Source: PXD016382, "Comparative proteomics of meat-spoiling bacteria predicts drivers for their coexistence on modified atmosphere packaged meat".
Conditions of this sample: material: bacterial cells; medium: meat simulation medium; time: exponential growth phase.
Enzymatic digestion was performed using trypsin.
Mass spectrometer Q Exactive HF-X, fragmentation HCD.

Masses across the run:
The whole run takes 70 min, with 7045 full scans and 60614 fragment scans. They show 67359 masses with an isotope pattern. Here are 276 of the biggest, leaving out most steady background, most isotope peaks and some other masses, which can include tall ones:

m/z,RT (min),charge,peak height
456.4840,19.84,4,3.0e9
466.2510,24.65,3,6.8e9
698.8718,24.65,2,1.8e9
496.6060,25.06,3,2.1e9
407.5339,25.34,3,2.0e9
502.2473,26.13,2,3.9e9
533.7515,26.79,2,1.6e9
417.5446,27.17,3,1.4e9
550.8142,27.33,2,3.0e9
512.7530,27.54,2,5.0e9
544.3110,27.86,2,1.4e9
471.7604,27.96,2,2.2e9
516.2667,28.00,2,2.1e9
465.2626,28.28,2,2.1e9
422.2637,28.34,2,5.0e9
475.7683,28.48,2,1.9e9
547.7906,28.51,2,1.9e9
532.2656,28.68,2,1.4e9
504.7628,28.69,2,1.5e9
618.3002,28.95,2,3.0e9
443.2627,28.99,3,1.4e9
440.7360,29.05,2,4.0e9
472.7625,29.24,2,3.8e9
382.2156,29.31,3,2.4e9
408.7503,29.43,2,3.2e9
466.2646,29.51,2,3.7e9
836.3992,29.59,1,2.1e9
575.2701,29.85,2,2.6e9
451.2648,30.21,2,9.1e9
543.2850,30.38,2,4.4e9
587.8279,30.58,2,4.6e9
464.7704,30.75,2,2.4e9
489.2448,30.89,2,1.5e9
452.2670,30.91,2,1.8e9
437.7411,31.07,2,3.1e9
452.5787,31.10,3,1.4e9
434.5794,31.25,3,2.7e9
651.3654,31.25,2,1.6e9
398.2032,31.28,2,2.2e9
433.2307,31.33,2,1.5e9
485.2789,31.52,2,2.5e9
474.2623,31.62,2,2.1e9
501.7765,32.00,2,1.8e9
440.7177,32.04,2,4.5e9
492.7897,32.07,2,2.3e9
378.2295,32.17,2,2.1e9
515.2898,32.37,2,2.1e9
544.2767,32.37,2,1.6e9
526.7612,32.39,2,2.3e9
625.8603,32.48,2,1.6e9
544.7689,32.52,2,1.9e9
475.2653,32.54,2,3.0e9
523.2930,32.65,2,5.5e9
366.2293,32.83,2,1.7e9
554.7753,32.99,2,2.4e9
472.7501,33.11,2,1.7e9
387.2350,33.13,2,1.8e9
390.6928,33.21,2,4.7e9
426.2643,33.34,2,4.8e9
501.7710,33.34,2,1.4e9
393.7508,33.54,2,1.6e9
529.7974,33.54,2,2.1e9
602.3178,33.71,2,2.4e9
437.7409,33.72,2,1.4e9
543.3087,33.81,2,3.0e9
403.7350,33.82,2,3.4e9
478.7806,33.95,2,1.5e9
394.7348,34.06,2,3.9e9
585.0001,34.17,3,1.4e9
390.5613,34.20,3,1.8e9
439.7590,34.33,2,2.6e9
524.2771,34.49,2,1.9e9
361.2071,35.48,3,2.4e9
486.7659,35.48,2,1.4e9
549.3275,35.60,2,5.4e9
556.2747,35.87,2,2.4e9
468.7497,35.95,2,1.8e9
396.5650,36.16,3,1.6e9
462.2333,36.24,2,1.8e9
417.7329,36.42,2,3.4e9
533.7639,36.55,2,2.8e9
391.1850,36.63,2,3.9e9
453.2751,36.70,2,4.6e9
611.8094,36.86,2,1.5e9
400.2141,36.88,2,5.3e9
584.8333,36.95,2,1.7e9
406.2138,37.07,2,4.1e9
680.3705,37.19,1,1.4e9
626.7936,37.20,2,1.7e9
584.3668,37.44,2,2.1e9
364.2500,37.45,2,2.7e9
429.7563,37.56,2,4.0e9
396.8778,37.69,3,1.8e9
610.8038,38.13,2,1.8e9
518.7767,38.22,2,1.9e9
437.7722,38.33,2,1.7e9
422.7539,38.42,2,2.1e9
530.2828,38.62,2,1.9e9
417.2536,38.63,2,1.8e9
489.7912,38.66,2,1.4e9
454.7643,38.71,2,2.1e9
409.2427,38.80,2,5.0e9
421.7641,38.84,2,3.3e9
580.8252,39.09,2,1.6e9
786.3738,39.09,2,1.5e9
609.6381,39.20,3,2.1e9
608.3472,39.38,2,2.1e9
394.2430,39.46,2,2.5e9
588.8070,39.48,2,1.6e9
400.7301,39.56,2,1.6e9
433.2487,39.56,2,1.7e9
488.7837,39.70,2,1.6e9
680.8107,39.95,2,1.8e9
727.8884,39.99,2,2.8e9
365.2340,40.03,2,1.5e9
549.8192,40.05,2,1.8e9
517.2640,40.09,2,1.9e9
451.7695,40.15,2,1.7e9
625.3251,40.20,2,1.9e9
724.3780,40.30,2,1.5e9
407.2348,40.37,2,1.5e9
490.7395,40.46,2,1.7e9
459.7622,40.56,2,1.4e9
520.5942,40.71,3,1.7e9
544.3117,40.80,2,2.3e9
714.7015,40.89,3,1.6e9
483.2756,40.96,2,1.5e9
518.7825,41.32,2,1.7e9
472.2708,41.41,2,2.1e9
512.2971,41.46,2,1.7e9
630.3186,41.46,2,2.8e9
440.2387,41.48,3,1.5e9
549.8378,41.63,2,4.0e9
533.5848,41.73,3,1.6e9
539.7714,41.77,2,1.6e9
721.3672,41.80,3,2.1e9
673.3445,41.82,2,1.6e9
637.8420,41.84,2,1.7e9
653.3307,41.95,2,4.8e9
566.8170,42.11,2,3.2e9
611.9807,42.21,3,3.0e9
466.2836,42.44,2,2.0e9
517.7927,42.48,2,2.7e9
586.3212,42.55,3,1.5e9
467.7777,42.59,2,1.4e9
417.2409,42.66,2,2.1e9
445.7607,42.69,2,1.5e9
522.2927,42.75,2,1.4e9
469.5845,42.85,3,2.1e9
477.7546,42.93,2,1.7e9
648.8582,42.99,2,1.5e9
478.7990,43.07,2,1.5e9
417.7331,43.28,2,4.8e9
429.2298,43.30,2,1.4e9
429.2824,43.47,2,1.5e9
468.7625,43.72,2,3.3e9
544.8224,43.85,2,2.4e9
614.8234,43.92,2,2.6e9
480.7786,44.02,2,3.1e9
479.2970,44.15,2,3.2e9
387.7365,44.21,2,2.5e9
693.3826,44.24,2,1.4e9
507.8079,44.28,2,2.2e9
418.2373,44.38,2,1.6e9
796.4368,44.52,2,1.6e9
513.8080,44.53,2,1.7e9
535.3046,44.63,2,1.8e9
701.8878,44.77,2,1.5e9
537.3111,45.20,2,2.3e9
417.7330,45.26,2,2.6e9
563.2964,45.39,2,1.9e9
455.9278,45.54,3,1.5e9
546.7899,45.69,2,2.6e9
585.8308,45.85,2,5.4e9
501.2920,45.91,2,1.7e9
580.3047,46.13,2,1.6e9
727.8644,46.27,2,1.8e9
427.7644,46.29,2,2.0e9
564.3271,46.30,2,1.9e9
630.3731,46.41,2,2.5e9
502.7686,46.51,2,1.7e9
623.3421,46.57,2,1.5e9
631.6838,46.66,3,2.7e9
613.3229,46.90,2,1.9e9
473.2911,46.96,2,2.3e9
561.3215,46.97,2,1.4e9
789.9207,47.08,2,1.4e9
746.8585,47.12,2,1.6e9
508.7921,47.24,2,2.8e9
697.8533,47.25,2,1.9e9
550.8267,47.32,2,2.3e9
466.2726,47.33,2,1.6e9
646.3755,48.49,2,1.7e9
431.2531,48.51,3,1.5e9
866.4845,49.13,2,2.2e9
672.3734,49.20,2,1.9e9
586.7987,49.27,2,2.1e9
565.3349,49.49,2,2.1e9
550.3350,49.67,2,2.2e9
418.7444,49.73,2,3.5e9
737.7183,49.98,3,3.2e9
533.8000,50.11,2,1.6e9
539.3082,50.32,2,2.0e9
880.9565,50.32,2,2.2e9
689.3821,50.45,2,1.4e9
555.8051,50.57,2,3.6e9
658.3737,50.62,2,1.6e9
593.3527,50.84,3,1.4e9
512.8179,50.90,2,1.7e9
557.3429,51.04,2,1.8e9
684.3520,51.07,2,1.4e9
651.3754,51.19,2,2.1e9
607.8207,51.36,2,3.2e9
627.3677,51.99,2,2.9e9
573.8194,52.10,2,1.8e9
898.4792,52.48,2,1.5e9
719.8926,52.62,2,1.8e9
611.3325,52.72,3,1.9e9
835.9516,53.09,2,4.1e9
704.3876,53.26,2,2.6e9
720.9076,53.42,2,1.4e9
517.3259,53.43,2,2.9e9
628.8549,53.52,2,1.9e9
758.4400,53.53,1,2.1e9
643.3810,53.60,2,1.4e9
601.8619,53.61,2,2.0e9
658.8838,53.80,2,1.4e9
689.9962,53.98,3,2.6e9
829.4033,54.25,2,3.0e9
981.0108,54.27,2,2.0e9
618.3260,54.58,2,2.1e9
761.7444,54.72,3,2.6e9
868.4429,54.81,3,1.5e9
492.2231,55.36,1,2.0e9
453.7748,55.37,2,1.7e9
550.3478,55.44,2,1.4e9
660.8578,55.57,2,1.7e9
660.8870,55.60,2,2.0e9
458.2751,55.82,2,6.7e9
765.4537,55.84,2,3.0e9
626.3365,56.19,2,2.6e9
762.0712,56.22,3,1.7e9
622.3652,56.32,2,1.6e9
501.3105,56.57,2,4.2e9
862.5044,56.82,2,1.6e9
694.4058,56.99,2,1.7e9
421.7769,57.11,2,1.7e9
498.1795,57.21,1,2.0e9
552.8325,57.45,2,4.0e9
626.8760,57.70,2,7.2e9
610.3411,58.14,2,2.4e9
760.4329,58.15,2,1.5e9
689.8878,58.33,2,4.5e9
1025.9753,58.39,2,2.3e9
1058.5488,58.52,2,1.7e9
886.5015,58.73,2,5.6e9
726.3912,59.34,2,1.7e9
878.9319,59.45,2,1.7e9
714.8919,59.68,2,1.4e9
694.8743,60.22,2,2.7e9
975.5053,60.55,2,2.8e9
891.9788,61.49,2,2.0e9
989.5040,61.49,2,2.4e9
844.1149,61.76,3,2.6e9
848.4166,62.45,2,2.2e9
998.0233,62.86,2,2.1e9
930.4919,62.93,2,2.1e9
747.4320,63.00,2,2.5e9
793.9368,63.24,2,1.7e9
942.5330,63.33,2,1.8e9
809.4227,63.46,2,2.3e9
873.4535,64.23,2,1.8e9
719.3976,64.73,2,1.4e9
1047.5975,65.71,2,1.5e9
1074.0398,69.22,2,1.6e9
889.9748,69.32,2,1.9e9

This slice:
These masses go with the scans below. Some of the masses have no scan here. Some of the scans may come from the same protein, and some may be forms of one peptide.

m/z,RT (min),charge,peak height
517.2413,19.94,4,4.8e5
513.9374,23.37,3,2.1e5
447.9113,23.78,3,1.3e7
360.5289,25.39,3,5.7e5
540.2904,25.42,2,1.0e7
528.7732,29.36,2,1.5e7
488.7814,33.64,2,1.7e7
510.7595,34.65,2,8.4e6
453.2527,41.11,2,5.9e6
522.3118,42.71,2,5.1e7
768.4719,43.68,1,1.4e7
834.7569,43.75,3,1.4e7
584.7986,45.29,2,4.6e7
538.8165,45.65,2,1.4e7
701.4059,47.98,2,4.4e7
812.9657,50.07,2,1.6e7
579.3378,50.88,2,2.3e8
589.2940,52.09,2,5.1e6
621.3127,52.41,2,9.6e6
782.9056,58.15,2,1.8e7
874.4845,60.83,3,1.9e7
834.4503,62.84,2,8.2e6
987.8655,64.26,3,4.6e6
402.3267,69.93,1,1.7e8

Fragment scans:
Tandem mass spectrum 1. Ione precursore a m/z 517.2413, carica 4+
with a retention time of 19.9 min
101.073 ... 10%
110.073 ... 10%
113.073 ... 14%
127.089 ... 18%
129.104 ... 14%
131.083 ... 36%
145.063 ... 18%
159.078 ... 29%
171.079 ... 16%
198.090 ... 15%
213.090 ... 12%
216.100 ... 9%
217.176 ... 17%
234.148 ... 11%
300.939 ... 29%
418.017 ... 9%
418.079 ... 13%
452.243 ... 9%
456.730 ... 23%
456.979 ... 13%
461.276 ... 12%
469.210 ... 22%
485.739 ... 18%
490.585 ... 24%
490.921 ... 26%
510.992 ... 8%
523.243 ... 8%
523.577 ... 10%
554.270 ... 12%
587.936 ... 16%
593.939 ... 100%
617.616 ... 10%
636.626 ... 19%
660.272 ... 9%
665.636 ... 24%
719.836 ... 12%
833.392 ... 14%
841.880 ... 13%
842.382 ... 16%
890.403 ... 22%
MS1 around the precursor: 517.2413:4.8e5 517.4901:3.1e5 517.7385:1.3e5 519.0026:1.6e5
Putative peptide: ASGAPDEHGHHHEQDLNSK 0.99
From: Cation transporter (C122C_0768, A0A9Q3XVS3)
Interpreted peaks: 101.07: immonium Q | 110.07: immonium H | 129.10: y1-18 | 131.08: a2 | 145.06: int. SG | 159.08: b2 | 198.09: b3-18 | 213.09: int. PD | 216.10: b3 | 234.15: y2 | 461.28: y4 | 469.21: int. HGHH | 485.74: y8^2 | 523.24: y13^3 | 523.58: y13^3 13C | 554.27: y9^2 | 593.94: y15^3 | 617.62: y16^3 | 636.63: y17^3 | 665.64: y18^3 | 719.84: y12^2 | 841.88: y14^2 | 842.38: y14^2 13C | 890.40: y15^2

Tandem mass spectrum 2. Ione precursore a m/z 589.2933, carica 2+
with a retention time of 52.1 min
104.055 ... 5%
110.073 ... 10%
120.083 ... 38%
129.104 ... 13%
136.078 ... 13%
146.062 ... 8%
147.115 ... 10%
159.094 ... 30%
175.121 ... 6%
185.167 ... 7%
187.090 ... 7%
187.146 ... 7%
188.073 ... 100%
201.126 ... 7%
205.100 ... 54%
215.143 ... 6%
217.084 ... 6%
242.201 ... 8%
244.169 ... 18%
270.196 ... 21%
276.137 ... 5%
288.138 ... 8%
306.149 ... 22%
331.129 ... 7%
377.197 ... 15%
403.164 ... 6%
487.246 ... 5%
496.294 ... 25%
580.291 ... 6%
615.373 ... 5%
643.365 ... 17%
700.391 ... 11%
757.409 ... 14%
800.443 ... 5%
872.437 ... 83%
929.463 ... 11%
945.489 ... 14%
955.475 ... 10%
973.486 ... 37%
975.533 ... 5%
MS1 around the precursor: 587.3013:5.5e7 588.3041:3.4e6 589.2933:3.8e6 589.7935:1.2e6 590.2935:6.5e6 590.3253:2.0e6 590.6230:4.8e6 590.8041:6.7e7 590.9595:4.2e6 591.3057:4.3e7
Putative peptide: RLPEFGGDTW 0.99
From: LacI family DNA-binding transcriptional regulator (C122C_0556, A0A9Q3SY23)
Interpreted peaks: 120.08: immonium F | 159.09: immonium W | 187.09: y1-18 | 205.10: y1 | 217.08: int. DT | 242.20: a2 | 270.20: b2 | 288.14: y2-18 | 306.15: y2 | 331.13: int. GGDT | 403.16: y3-18 | 487.25: b9^2 | 496.29: b4 | 580.29: parent-18^2 | 615.37: a5 | 643.37: b5 | 700.39: b6 | 757.41: b7 | 872.44: b8 | 945.49: a9 | 955.48: b9-18 | 973.49: b9

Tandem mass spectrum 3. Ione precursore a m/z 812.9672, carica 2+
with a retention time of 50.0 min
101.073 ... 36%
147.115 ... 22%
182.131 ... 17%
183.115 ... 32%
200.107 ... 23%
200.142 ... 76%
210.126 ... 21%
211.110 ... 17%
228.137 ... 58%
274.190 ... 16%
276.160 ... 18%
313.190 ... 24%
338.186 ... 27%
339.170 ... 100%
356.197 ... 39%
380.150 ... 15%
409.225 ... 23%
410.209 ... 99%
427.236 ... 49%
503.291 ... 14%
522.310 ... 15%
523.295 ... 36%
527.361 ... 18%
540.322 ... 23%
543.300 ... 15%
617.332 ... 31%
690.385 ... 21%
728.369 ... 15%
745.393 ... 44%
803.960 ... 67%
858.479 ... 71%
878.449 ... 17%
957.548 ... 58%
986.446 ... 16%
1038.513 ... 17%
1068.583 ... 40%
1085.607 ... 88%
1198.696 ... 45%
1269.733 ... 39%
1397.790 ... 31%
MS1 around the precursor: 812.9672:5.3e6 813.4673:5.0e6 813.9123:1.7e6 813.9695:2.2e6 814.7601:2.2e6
Putative peptide: QVQAIQVIQNNIEK 0.99
From: 16S rRNA (Guanine(966)-N(2))-methyltransferase RsmD (rsmD, A0A9Q3XV36)
Interpreted peaks: 101.07: a1 | 147.12: y1 | 200.11: int. QA | 200.14: a2 | 210.13: b2-18 | 211.11: b2-17 | 228.14: b2 | 276.16: y2 | 313.19: int. QAI | 338.19: b3-18 | 339.17: b3-17 | 356.20: b3 | 409.23: b4-18 | 410.21: b4-17 | 427.24: b4 | 503.29: y4 | 522.31: b5-18 | 523.30: b5-17 | 540.32: b5 | 617.33: y5 | 728.37: y6-17 | 745.39: y6 | 803.96: parent-18^2 | 858.48: y7 | 957.55: y8 | 1068.58: y9-17 | 1085.61: y9 | 1198.70: y10 | 1269.73: y11 | 1397.79: y12

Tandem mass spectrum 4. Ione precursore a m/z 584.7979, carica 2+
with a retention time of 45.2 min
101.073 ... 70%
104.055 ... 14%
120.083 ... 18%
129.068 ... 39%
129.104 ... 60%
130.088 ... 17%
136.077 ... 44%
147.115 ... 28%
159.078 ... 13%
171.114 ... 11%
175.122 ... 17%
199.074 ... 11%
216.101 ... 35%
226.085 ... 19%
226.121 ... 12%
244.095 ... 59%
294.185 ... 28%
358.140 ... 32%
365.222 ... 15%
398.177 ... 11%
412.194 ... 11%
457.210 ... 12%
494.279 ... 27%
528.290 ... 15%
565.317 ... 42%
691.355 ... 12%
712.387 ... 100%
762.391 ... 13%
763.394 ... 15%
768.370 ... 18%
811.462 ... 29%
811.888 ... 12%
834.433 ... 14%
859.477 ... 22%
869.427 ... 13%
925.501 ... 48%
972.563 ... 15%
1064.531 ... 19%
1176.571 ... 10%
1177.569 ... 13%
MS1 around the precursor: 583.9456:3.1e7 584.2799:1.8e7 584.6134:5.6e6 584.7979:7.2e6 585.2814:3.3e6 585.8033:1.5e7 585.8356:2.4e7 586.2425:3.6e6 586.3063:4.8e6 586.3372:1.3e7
Putative peptide: NENVFAGVYR 0.99
From: Inactive homolog of metal-dependent proteases, putative molecular chaperone (C122C_1478, A0ABM9V7N3)
Interpreted peaks: 120.08: immonium F | 136.08: immonium Y | 175.12: y1 | 216.10: a2 | 226.09: b2-18 | 244.10: b2 | 358.14: b3 | 457.21: b4 | 494.28: y4 | 565.32: y5 | 712.39: y6 | 811.46: y7 | 925.50: y8
Probable co-eluting peptide: GASDDKGPGMAAYYAFK (3+, m/z 583.61): 129.07: b2 | 147.12: y1 | 294.19: y2 | 365.22: y3 | 528.29: y4 | 691.36: y5 | 762.39: y6

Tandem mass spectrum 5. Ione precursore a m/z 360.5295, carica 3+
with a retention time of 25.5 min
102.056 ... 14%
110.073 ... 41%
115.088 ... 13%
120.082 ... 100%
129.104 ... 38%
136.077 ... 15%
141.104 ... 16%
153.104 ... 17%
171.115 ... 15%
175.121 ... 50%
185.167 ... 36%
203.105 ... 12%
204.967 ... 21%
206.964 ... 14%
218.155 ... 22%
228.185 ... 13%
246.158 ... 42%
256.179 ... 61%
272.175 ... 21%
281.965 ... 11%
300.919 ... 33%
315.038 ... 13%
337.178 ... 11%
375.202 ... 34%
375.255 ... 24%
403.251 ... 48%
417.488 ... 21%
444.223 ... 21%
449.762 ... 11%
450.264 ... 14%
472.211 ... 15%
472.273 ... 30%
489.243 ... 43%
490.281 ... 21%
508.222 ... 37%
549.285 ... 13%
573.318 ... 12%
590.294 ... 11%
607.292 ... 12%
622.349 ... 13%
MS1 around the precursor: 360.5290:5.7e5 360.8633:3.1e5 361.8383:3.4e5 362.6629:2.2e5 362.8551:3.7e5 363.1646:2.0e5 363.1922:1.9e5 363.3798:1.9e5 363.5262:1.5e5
Putative peptide: RVFSTNEAR 0.99
From: Inactive homolog of metal-dependent proteases, putative molecular chaperone (C122C_1478, A0ABM9V7N3)
Interpreted peaks: 102.06: immonium E | 120.08: immonium F | 175.12: y1 | 228.19: a2 | 246.16: y2 | 256.18: b2 | 375.20: y3 | 375.26: a3 | 403.25: b3 | 444.22: b8-18^2 | 472.27: b4-18 | 489.24: y4 | 490.28: b4 | 573.32: b5-18 | 590.29: y5

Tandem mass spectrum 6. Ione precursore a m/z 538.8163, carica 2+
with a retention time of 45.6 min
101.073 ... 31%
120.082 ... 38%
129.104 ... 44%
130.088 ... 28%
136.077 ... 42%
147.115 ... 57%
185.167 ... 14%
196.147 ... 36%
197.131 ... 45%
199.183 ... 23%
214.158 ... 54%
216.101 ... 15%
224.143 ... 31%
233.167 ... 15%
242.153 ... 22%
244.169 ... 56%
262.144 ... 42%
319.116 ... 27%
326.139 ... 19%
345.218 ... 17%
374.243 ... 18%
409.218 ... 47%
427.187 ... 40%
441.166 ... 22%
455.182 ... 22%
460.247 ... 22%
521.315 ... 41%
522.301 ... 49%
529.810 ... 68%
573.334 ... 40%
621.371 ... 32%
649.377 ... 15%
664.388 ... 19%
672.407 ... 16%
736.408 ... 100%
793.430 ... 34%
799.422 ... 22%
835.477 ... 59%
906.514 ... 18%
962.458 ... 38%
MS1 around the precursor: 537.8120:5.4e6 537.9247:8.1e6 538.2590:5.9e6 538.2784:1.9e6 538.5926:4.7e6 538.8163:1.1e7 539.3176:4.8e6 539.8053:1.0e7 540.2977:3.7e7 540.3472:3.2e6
Putative peptide: QLVSQFNLK 0.99
From: LacI family DNA-binding transcriptional regulator (C122C_0556, A0A9Q3SY23)
Interpreted peaks: 101.07: a1 | 120.08: immonium F | 129.10: y1-18 | 130.09: y1-17 | 147.12: y1 | 214.16: a2 | 216.10: int. SQ | 224.14: b2-18 | 242.15: b2 | 374.24: y3 | 521.32: y4 | 529.81: parent-18^2 | 649.38: y5 | 736.41: y6 | 799.42: b7-18 | 835.48: y7

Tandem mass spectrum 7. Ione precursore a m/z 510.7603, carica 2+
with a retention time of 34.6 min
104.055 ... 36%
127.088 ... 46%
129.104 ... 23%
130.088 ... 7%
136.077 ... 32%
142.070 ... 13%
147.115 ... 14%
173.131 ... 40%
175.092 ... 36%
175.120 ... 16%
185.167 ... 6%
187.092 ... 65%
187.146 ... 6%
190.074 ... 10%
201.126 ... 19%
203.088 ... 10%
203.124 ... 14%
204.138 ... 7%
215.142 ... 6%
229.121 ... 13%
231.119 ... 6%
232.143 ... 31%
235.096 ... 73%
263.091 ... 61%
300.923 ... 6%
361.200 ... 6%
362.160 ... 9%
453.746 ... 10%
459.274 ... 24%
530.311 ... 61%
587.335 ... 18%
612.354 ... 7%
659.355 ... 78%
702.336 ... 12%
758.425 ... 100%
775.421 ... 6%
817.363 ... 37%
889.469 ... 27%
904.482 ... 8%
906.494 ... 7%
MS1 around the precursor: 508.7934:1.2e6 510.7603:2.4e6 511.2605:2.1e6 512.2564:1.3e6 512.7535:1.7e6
Putative peptide: MMVEAGQVR 0.99
From: LacI family DNA-binding transcriptional regulator (C122C_0556, A0A9Q3SY23)
Interpreted peaks: 104.06: immonium M | 175.12: y1 | 201.13: int. VE-28 | 203.12: int. MV-28 | 229.12: int. VE | 231.12: int. MV | 235.10: a2 | 263.09: b2 | 362.16: b3 | 459.27: y4 | 530.31: y5 | 659.36: y6 | 758.43: y7 | 889.47: y8

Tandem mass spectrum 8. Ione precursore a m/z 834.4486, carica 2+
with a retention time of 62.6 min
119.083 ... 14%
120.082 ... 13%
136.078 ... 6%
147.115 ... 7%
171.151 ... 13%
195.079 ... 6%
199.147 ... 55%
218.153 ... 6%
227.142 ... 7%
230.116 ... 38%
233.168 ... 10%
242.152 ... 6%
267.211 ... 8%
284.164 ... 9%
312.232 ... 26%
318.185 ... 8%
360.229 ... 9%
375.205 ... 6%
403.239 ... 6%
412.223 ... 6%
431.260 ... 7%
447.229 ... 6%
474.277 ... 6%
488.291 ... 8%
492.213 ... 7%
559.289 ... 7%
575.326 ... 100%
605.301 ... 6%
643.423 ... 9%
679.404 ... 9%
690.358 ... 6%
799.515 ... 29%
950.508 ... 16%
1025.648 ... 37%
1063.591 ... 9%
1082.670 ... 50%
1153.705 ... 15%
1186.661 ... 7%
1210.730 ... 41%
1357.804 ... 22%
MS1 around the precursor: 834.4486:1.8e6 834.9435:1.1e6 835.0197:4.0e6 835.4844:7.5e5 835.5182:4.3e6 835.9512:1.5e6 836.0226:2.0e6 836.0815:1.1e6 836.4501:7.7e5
Putative peptide: TQFDLIFLDPPYAK 0.99
From: 16S rRNA (Guanine(966)-N(2))-methyltransferase RsmD (rsmD, A0A9Q3XV36)
Interpreted peaks: 120.08: immonium F | 136.08: immonium Y | 147.12: y1 | 218.15: y2 | 230.12: b2 | 492.21: b4 | 575.33: y5 | 605.30: b5 | 690.36: y6 | 950.51: y8 | 1063.59: y9

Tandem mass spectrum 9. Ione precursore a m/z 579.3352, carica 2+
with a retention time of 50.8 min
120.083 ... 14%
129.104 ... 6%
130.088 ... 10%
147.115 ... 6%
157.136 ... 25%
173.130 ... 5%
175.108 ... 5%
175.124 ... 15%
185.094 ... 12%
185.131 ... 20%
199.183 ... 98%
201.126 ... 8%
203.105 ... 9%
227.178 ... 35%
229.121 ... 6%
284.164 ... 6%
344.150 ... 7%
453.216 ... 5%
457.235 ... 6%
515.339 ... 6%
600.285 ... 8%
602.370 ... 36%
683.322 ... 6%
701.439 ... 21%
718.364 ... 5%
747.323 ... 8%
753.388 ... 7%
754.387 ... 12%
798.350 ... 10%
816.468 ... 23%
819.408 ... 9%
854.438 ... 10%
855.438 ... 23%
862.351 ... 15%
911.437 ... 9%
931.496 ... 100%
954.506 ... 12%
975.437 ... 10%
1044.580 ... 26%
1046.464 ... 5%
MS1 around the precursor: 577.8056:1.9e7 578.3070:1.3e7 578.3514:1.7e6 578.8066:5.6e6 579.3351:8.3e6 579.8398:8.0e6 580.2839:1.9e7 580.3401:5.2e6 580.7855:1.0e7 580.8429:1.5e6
Putative peptide: ILDDVSQVLR 0.99
From: Cation transporter (C122C_0768, A0A9Q3XVS3)
Interpreted peaks: 175.12: y1 | 199.18: a2 | 201.13: int. LD-28 | 227.18: b2 | 229.12: int. LD | 344.15: int. LDD | 457.24: b4 | 515.34: y4 | 602.37: y5 | 701.44: y6 | 753.39: b7-18 | 816.47: y7 | 931.50: y8 | 1044.58: y9
Probable co-eluting peptide: LALDM[Oxidation]FYDR (2+, m/z 580.28): 185.13: b2 | 453.22: y3 | 600.29: y4 | 747.32: y5 | 862.35: y6 | 975.44: y7

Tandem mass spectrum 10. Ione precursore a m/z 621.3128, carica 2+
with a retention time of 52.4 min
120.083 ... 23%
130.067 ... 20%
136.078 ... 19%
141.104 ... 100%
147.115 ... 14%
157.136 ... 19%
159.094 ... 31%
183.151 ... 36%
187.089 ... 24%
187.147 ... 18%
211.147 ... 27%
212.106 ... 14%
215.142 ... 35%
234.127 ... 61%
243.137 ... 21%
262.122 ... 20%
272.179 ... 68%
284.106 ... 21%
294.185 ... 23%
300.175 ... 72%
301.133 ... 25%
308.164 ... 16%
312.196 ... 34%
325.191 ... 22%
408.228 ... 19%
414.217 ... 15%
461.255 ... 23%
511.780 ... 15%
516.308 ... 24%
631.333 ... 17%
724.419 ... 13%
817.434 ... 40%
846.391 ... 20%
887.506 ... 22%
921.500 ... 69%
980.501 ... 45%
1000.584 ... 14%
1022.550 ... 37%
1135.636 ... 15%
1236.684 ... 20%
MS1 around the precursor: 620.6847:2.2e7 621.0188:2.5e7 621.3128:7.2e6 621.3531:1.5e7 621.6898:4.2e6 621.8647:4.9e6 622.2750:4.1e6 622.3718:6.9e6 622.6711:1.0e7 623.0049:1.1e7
Putative peptide: NFYSVDMLPR 0.90
From: LacI family DNA-binding transcriptional regulator (C122C_0556, A0A9Q3SY23)
Interpreted peaks: 120.08: immonium F | 136.08: immonium Y | 234.13: a2 | 262.12: b2 | 631.33: y5 | 817.43: y7 | 980.50: y8

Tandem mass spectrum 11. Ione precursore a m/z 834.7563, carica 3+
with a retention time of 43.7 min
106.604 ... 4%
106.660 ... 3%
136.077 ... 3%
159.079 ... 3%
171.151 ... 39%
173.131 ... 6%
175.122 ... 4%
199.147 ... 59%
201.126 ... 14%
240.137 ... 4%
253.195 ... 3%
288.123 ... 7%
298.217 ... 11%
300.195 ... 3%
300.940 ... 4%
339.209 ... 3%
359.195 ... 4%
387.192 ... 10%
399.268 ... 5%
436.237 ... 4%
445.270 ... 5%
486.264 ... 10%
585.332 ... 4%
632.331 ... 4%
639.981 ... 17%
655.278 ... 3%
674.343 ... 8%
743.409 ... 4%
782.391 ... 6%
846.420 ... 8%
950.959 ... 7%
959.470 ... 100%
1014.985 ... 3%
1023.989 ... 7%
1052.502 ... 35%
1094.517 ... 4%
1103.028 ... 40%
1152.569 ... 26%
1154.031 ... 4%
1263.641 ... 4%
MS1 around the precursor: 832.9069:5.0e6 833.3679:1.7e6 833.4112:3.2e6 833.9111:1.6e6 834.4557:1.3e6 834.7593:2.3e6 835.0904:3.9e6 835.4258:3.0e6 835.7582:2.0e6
Putative peptide: VVVTGEPEQANDVLYVDNDNRR 0.99
From: LacI family DNA-binding transcriptional regulator (C122C_0556, A0A9Q3SY23)
Interpreted peaks: 136.08: immonium Y | 159.08: int. TG | 171.15: a2 | 173.13: int. VT-28 | 175.12: y1 | 199.15: b2 | 201.13: int. VT | 288.12: int. TGE | 298.22: b3 | 300.20: int. VVT | 387.19: int. VTGE | 399.27: b4 | 445.27: y3 | 585.33: b6 | 632.33: y10^2 | 655.28: int. PEQAND | 674.34: y5 | 782.39: y13^2 | 846.42: y14^2 | 950.96: y16-17^2 | 959.47: y16^2 | 1014.99: y17-18^2 | 1023.99: y17^2 | 1052.50: y18^2 | 1094.52: y19-17^2 | 1103.03: y19^2 | 1152.57: y20^2

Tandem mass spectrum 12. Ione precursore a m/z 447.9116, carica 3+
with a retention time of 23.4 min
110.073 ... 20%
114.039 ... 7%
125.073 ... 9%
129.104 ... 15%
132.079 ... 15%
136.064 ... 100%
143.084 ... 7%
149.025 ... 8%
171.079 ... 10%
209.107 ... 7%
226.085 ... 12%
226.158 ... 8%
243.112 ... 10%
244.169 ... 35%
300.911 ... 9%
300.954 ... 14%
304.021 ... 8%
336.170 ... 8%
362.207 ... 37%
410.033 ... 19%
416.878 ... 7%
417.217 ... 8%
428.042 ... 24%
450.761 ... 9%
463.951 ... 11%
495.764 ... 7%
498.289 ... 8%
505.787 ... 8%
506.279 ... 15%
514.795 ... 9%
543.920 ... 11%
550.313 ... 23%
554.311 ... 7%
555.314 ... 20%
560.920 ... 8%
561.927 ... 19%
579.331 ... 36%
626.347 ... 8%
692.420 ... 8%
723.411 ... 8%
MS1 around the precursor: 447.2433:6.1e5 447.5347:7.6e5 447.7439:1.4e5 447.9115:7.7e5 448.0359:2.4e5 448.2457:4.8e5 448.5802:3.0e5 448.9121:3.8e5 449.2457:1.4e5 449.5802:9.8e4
Putative peptide: NQAQAHLPTHPK 0.99
From: LacI family DNA-binding transcriptional regulator (C122C_0556, A0A9Q3SY23)
Interpreted peaks: 110.07: immonium H | 129.10: y1-18 | 226.09: b2-17 | 226.16: y2-18 | 243.11: b2 | 244.17: y2 | 336.17: int. PTH | 450.76: y8^2 | 505.79: y9-18^2 | 506.28: y9-17^2 | 514.80: y9^2 | 550.31: y10^2 | 579.33: y5 | 692.42: y6

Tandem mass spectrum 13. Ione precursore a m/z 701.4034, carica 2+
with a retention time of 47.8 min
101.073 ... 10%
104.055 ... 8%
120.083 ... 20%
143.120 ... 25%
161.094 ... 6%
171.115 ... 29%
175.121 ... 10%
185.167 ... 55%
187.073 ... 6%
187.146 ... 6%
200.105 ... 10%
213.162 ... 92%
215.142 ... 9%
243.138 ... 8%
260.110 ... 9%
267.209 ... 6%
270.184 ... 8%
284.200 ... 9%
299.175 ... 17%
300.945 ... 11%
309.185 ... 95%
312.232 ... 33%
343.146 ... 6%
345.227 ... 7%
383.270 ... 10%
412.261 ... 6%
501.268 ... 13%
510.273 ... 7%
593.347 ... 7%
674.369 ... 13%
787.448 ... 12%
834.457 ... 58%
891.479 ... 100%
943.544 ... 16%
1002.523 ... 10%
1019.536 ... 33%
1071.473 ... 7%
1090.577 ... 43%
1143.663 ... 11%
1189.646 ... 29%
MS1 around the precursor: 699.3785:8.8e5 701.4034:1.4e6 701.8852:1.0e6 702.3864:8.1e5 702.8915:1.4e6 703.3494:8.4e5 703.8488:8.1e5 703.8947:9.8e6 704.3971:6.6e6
Putative peptide: IVVAQGPGSFTGLR 0.99
From: Inactive homolog of metal-dependent proteases, putative molecular chaperone (C122C_1478, A0ABM9V7N3)
Interpreted peaks: 101.07: immonium Q | 120.08: immonium F | 143.12: int. VA-28 | 171.12: int. VA | 175.12: y1 | 185.17: a2 | 200.11: int. AQ | 213.16: b2 | 270.18: int. VVA | 299.18: int. VAQ | 312.23: b3 | 345.23: y3 | 383.27: b4 | 501.27: y10-18^2 | 510.27: y10^2 | 593.35: y5 | 834.46: y8 | 891.48: y9 | 1019.54: y10 | 1090.58: y11 | 1189.65: y12
Probable co-eluting peptide: MQTVGVIGTGNIGR (2+, m/z 701.89): 260.11: b2 | 674.37: y7 | 787.45: y8 | 943.54: y10 | 1143.66: y12

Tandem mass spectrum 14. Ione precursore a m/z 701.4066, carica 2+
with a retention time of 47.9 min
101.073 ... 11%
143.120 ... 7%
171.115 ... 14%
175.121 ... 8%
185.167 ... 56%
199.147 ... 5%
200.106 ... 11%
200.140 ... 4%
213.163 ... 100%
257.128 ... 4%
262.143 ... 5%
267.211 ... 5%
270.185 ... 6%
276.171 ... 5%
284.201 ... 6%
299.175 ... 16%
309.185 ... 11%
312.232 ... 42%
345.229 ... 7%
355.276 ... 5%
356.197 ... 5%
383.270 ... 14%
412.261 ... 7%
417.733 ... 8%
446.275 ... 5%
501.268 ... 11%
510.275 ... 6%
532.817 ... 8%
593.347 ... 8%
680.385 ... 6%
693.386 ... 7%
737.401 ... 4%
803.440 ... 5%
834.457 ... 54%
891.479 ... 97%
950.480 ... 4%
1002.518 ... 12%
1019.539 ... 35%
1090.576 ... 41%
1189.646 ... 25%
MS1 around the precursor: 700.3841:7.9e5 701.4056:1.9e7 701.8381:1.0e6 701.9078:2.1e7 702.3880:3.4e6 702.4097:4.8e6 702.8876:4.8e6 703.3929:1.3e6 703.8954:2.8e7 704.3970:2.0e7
The same precursor as scan 13 and at about the same time. The peaks in common include scan 13's y3, y5, y8, y9, y10, y10^2, y11 and y12.
Putative peptide: IVVAQGPGSFTGLR 0.99
From: Inactive homolog of metal-dependent proteases, putative molecular chaperone (C122C_1478, A0ABM9V7N3)
Interpreted peaks: 101.07: immonium Q | 143.12: int. VA-28 | 171.12: int. VA | 175.12: y1 | 185.17: a2 | 199.15: int. VV | 200.11: int. AQ | 213.16: b2 | 257.13: int. AQG | 270.19: int. VVA | 299.18: int. VAQ | 312.23: b3 | 345.23: y3 | 355.28: a4 | 356.20: int. VAQG | 383.27: b4 | 417.73: y8^2 | 446.28: y4 | 501.27: y10-18^2 | 510.28: y10^2 | 593.35: y5 | 680.39: y6 | 737.40: y7 | 834.46: y8 | 891.48: y9 | 1002.52: y10-17 | 1019.54: y10 | 1090.58: y11 | 1189.65: y12

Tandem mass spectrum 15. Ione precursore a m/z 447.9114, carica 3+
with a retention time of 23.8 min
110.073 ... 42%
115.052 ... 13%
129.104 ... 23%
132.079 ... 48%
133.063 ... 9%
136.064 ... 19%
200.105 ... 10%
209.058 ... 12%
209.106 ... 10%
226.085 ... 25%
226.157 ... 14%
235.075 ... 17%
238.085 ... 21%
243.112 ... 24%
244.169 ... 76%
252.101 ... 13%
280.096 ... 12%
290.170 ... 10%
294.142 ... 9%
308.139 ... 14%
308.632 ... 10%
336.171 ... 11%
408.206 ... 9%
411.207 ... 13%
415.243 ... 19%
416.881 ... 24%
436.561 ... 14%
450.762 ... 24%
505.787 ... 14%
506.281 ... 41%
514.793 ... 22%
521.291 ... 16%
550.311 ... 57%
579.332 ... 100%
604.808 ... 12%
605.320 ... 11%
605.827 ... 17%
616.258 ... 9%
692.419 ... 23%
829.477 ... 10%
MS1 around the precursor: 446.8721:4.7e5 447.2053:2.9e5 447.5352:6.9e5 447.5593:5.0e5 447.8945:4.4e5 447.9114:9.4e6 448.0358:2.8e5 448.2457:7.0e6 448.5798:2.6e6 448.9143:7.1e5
The same precursor as scan 12 and at about the same time. Shared peaks include that scan's b2, y2, y5, y6, y8^2, y9^2 and y10^2.
Putative peptide: NQAQAHLPTHPK 0.99
From: LacI family DNA-binding transcriptional regulator (C122C_0556, A0A9Q3SY23)
Interpreted peaks: 110.07: immonium H | 129.10: y1-18 | 200.11: int. QA | 209.11: int. AH | 226.09: b2-17 | 226.16: y2-18 | 243.11: b2 | 244.17: y2 | 290.17: y5^2 | 336.17: int. PTH | 408.21: int. AQAH | 415.24: y7^2 | 450.76: y8^2 | 505.79: y9-18^2 | 506.28: y9-17^2 | 514.79: y9^2 | 550.31: y10^2 | 579.33: y5 | 605.83: y11-17^2 | 692.42: y6 | 829.48: y7

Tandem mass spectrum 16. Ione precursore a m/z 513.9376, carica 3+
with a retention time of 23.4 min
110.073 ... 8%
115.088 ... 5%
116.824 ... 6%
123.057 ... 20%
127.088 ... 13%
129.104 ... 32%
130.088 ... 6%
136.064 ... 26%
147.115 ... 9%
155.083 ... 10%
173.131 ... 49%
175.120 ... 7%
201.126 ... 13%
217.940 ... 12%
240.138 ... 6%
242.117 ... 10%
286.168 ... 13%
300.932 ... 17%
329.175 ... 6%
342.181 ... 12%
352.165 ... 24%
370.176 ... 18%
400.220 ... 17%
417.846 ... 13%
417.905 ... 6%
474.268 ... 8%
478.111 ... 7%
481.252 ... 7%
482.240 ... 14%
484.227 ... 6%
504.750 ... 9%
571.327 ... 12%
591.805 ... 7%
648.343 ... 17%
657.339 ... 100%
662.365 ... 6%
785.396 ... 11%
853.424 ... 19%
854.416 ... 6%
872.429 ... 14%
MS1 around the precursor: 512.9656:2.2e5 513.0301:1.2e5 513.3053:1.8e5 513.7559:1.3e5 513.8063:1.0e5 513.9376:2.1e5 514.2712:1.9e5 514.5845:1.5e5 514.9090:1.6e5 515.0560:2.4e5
Putative peptide: not identified

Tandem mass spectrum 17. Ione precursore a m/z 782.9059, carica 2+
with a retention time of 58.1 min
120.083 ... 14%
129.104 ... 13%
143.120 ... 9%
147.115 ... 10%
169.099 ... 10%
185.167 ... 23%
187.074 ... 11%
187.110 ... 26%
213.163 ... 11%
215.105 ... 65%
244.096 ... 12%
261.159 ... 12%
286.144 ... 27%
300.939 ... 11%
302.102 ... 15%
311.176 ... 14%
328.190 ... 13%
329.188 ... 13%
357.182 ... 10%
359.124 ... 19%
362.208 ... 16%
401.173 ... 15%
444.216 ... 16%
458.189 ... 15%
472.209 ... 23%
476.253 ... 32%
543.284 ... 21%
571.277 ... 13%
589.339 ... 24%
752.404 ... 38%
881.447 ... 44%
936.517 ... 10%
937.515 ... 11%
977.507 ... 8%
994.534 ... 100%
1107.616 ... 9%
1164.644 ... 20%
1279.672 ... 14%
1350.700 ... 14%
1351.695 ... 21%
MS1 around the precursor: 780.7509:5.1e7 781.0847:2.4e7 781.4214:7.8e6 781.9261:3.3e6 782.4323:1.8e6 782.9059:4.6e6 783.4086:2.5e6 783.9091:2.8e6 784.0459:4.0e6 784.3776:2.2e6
Putative peptide: VDADGILEYLNTNK 0.99
From: Cation transporter (C122C_0768, A0A9Q3XVS3)
Interpreted peaks: 129.10: y1-18 | 147.12: y1 | 187.07: int. DA | 187.11: a2 | 215.11: b2 | 244.10: int. ADG | 261.16: y2 | 286.14: b3 | 302.10: int. DAD | 311.18: int. LNT-18 | 329.19: int. LNT | 357.18: int. ADGI | 359.12: int. DADG | 362.21: y3 | 401.17: b4 | 458.19: b5 | 476.25: y4 | 543.28: a6 | 571.28: b6 | 589.34: y5 | 752.40: y6 | 881.45: y7 | 977.51: y8-17 | 994.53: y8 | 1107.62: y9 | 1164.64: y10 | 1279.67: y11 | 1350.70: y12 | 1351.70: y12 13C

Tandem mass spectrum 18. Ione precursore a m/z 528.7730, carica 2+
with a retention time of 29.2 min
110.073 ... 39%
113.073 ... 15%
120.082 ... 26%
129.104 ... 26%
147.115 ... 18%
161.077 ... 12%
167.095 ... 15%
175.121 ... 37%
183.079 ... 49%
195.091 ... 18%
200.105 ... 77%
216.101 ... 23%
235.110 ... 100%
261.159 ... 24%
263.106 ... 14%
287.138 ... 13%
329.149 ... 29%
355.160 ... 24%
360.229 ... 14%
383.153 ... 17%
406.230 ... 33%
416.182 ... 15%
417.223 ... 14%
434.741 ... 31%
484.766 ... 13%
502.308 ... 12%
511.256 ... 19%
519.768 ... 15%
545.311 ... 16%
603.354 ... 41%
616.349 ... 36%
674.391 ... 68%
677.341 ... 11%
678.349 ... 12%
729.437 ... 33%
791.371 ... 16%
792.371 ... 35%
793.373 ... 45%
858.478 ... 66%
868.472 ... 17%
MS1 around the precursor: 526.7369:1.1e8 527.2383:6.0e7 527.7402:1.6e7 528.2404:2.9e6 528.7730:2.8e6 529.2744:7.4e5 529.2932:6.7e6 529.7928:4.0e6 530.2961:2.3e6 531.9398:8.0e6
Putative peptide: GMGHATLVDR 0.99
From: 16S rRNA (Guanine(966)-N(2))-methyltransferase RsmD (rsmD, A0A9Q3XV36)
Interpreted peaks: 110.07: immonium H | 161.08: a2 | 175.12: y1 | 355.16: a4 | 383.15: b4 | 406.23: y7^2 | 434.74: y8^2 | 502.31: y4 | 519.77: parent-18^2 | 603.35: y5 | 674.39: y6 | 868.47: y8

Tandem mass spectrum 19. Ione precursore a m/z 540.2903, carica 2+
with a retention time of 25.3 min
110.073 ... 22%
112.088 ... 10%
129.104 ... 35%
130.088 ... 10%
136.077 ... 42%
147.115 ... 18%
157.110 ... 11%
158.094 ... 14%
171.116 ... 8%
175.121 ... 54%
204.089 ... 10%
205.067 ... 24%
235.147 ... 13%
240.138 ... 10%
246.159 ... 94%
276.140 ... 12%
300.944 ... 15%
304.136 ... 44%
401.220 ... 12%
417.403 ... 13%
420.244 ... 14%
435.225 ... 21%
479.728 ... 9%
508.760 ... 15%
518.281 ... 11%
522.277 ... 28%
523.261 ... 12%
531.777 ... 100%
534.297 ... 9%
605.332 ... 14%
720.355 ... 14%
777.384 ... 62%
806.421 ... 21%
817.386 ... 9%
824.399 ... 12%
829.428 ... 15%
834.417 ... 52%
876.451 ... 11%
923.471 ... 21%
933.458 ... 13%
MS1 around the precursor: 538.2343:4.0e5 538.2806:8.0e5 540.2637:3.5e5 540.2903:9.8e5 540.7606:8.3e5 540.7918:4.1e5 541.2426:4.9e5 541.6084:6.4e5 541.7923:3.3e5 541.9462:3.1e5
Putative peptide: RVFSTNEAR 0.95
From: Inactive homolog of metal-dependent proteases, putative molecular chaperone (C122C_1478, A0ABM9V7N3)
Interpreted peaks: 112.09: immonium R-17 | 157.11: y1-18 | 158.09: y1-17 | 175.12: y1 | 246.16: y2 | 531.78: parent-17^2 | 806.42: a7 | 817.39: b7-17 | 824.40: y7 | 834.42: b7 | 923.47: y8

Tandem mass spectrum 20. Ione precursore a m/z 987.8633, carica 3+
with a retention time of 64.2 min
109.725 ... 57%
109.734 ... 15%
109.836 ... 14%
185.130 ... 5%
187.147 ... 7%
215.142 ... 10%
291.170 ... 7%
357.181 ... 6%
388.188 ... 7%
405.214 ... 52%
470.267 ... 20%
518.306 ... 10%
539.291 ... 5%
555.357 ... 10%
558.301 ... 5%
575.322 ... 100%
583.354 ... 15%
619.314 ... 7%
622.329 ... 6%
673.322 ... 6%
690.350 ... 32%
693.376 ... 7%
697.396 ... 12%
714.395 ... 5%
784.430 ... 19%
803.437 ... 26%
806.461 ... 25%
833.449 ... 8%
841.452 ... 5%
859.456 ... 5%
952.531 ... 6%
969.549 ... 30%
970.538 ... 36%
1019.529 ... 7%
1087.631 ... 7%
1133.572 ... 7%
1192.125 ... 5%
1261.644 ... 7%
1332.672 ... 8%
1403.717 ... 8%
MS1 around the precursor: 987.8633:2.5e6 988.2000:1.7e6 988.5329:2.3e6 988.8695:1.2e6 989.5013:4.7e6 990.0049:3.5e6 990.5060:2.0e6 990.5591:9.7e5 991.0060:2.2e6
Putative peptide: NHSIQLLPAIQETIAAQNWTLTDIDR 0.90
From: Inactive homolog of metal-dependent proteases, putative molecular chaperone (C122C_1478, A0ABM9V7N3)
Interpreted peaks: 619.31: y5 | 693.38: b6 | 714.40: b13-18^2 | 806.46: b7 | 833.45: y7 | 1019.53: y8 | 1087.63: b10 | 1133.57: y9 | 1261.64: y10 | 1332.67: y11 | 1403.72: y12

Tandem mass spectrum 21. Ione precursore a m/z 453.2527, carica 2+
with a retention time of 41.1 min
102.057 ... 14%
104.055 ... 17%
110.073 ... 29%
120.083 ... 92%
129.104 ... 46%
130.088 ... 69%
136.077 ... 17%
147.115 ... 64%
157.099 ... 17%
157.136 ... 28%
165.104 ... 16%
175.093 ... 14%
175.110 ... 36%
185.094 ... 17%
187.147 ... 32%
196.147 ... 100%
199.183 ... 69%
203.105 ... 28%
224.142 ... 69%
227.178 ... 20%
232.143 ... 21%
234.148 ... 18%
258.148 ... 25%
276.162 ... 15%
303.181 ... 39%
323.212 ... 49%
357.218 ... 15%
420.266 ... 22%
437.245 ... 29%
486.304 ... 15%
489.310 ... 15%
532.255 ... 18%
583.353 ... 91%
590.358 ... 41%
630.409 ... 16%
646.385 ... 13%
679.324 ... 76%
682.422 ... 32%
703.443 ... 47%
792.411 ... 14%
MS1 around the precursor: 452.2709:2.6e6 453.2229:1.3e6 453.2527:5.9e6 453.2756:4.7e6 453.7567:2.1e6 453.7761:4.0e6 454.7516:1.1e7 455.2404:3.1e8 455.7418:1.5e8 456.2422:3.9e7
Putative peptide: LLFNDQR 0.80
From: LacI family DNA-binding transcriptional regulator (C122C_0556, A0A9Q3SY23), if the peptide is right
Interpreted peaks: 120.08: immonium F | 199.18: a2 | 227.18: b2 | 303.18: y2 | 532.26: y4 | 679.32: y5 | 792.41: y6

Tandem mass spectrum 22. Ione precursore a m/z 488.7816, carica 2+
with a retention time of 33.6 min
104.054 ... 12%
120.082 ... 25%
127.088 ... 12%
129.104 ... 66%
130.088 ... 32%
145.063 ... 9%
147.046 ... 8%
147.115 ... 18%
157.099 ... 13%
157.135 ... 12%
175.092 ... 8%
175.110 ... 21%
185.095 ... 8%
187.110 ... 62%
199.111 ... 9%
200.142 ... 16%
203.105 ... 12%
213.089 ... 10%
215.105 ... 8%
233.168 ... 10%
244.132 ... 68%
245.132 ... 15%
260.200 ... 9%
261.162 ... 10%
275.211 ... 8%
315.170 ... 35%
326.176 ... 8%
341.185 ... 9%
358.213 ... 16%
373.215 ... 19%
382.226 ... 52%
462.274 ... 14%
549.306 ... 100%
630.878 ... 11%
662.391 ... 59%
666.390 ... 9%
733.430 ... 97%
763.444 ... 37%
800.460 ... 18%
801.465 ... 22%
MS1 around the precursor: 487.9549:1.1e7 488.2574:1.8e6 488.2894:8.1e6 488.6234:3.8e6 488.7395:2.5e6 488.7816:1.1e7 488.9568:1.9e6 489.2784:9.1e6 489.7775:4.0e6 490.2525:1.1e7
Putative peptide: SGVAISTVSR 0.99
From: LacI family DNA-binding transcriptional regulator (C122C_0556, A0A9Q3SY23)
Interpreted peaks: 129.10: int. GV-28 | 145.06: b2 | 157.10: int. GV | 187.11: int. VS | 244.13: b3 | 315.17: b4 | 358.21: y7-18^2 | 373.22: int. AIST | 462.27: y4 | 549.31: y5 | 662.39: y6 | 733.43: y7

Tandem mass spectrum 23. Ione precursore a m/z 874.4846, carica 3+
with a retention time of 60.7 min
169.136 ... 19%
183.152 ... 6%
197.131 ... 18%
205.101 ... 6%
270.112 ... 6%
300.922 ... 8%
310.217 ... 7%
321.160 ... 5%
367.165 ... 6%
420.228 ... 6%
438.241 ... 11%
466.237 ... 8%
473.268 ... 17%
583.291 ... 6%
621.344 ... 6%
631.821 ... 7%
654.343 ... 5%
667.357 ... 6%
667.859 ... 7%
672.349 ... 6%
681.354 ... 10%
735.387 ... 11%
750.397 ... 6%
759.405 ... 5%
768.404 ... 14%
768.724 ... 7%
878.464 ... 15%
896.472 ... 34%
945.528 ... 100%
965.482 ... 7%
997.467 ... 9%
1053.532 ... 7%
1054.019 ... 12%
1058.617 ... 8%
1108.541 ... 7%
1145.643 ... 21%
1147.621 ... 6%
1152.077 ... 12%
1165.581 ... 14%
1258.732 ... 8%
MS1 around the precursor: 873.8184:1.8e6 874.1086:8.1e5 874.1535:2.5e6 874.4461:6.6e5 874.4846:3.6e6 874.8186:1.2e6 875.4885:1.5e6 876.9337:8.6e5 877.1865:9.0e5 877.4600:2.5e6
Putative peptide: EIGFHLAQPDGPVLSLPINFQAQK isolated at M+2 0.90
From: LacI family DNA-binding transcriptional regulator (C122C_0556, A0A9Q3SY23)
Interpreted peaks: 169.14: int. PV-28 | 197.13: int. PV | 205.10: int. GF | 270.11: int. PDG | 310.22: int. PVL | 367.17: int. PDGP | 466.24: int. PDGPV | 473.27: y8^2 | 583.29: b11^2 | 621.34: y5 | 631.82: b12^2 | 672.35: b13-18^2 | 681.35: b13^2 | 735.39: y6 | 750.40: b7-18 | 878.46: b8-18 | 896.47: b8 | 945.53: y8 | 1058.62: y9 | 1145.64: y10 | 1165.58: b11 | 1258.73: y11

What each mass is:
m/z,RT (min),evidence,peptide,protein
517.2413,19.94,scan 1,ASGAPDEHGHHHEQDLNSK,Cation transporter (A0A9Q3XVS3)
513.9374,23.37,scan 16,unknown,-
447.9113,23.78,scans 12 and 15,NQAQAHLPTHPK,LacI family DNA-binding transcriptional regulator (A0A9Q3SY23)
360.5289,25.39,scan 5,RVFSTNEAR,"Inactive homolog of metal-dependent proteases, putative molecular chaperone (A0ABM9V7N3)"
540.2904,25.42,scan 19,RVFSTNEAR,"Inactive homolog of metal-dependent proteases, putative molecular chaperone (A0ABM9V7N3)"
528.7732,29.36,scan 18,GMGHATLVDR,rsmD
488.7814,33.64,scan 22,SGVAISTVSR,LacI family DNA-binding transcriptional regulator (A0A9Q3SY23)
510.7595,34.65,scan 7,MMVEAGQVR,LacI family DNA-binding transcriptional regulator (A0A9Q3SY23)
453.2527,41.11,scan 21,LLFNDQR (uncertain),"LacI family DNA-binding transcriptional regulator (A0A9Q3SY23), if the peptide is right"
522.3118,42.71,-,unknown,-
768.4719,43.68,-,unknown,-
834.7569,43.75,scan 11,VVVTGEPEQANDVLYVDNDNRR,LacI family DNA-binding transcriptional regulator (A0A9Q3SY23)
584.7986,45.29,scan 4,NENVFAGVYR,"Inactive homolog of metal-dependent proteases, putative molecular chaperone (A0ABM9V7N3)"
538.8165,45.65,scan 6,QLVSQFNLK,LacI family DNA-binding transcriptional regulator (A0A9Q3SY23)
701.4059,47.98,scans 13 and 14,IVVAQGPGSFTGLR,"Inactive homolog of metal-dependent proteases, putative molecular chaperone (A0ABM9V7N3)"
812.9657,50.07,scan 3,QVQAIQVIQNNIEK,rsmD
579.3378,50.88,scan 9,ILDDVSQVLR,Cation transporter (A0A9Q3XVS3)
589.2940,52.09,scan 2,RLPEFGGDTW,LacI family DNA-binding transcriptional regulator (A0A9Q3SY23)
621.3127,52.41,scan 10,NFYSVDMLPR,LacI family DNA-binding transcriptional regulator (A0A9Q3SY23)
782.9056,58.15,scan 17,VDADGILEYLNTNK,Cation transporter (A0A9Q3XVS3)
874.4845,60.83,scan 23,EIGFHLAQPDGPVLSLPINFQAQK isolated at M+2,LacI family DNA-binding transcriptional regulator (A0A9Q3SY23)
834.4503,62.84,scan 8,TQFDLIFLDPPYAK,rsmD
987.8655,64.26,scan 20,NHSIQLLPAIQETIAAQNWTLTDIDR,"Inactive homolog of metal-dependent proteases, putative molecular chaperone (A0ABM9V7N3)"
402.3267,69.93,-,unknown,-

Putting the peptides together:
- Scans 1, 9 and 17: 3 peptides of Cation transporter (C122C_0768, A0A9Q3XVS3). These scans cover residues 136-154, 220-233 and 268-277 of its 301 residues.
- Scans 2, 6, 7, 10, 11, 12, 15, 22 and 23: 8 peptides of LacI family DNA-binding transcriptional regulator (C122C_0556, A0A9Q3SY23). These scans cover residues 11-20, 114-122, 146-167, 175-183, 201-224, 253-264, 282-291 and 322-331 of its 331 residues. Scan 21 may belong here too.
- Scans 3, 8 and 18: 3 peptides of 16S rRNA (Guanine(966)-N(2))-methyltransferase RsmD (rsmD, A0A9Q3XV36). These scans cover residues 63-86 and 112-125 of its 185 residues.
- Scans 4, 5, 13, 14, 19 and 20: 4 peptides of Inactive homolog of metal-dependent proteases, putative molecular chaperone (C122C_1478, A0ABM9V7N3). These scans cover residues 25-73 and 117-126 of its 236 residues.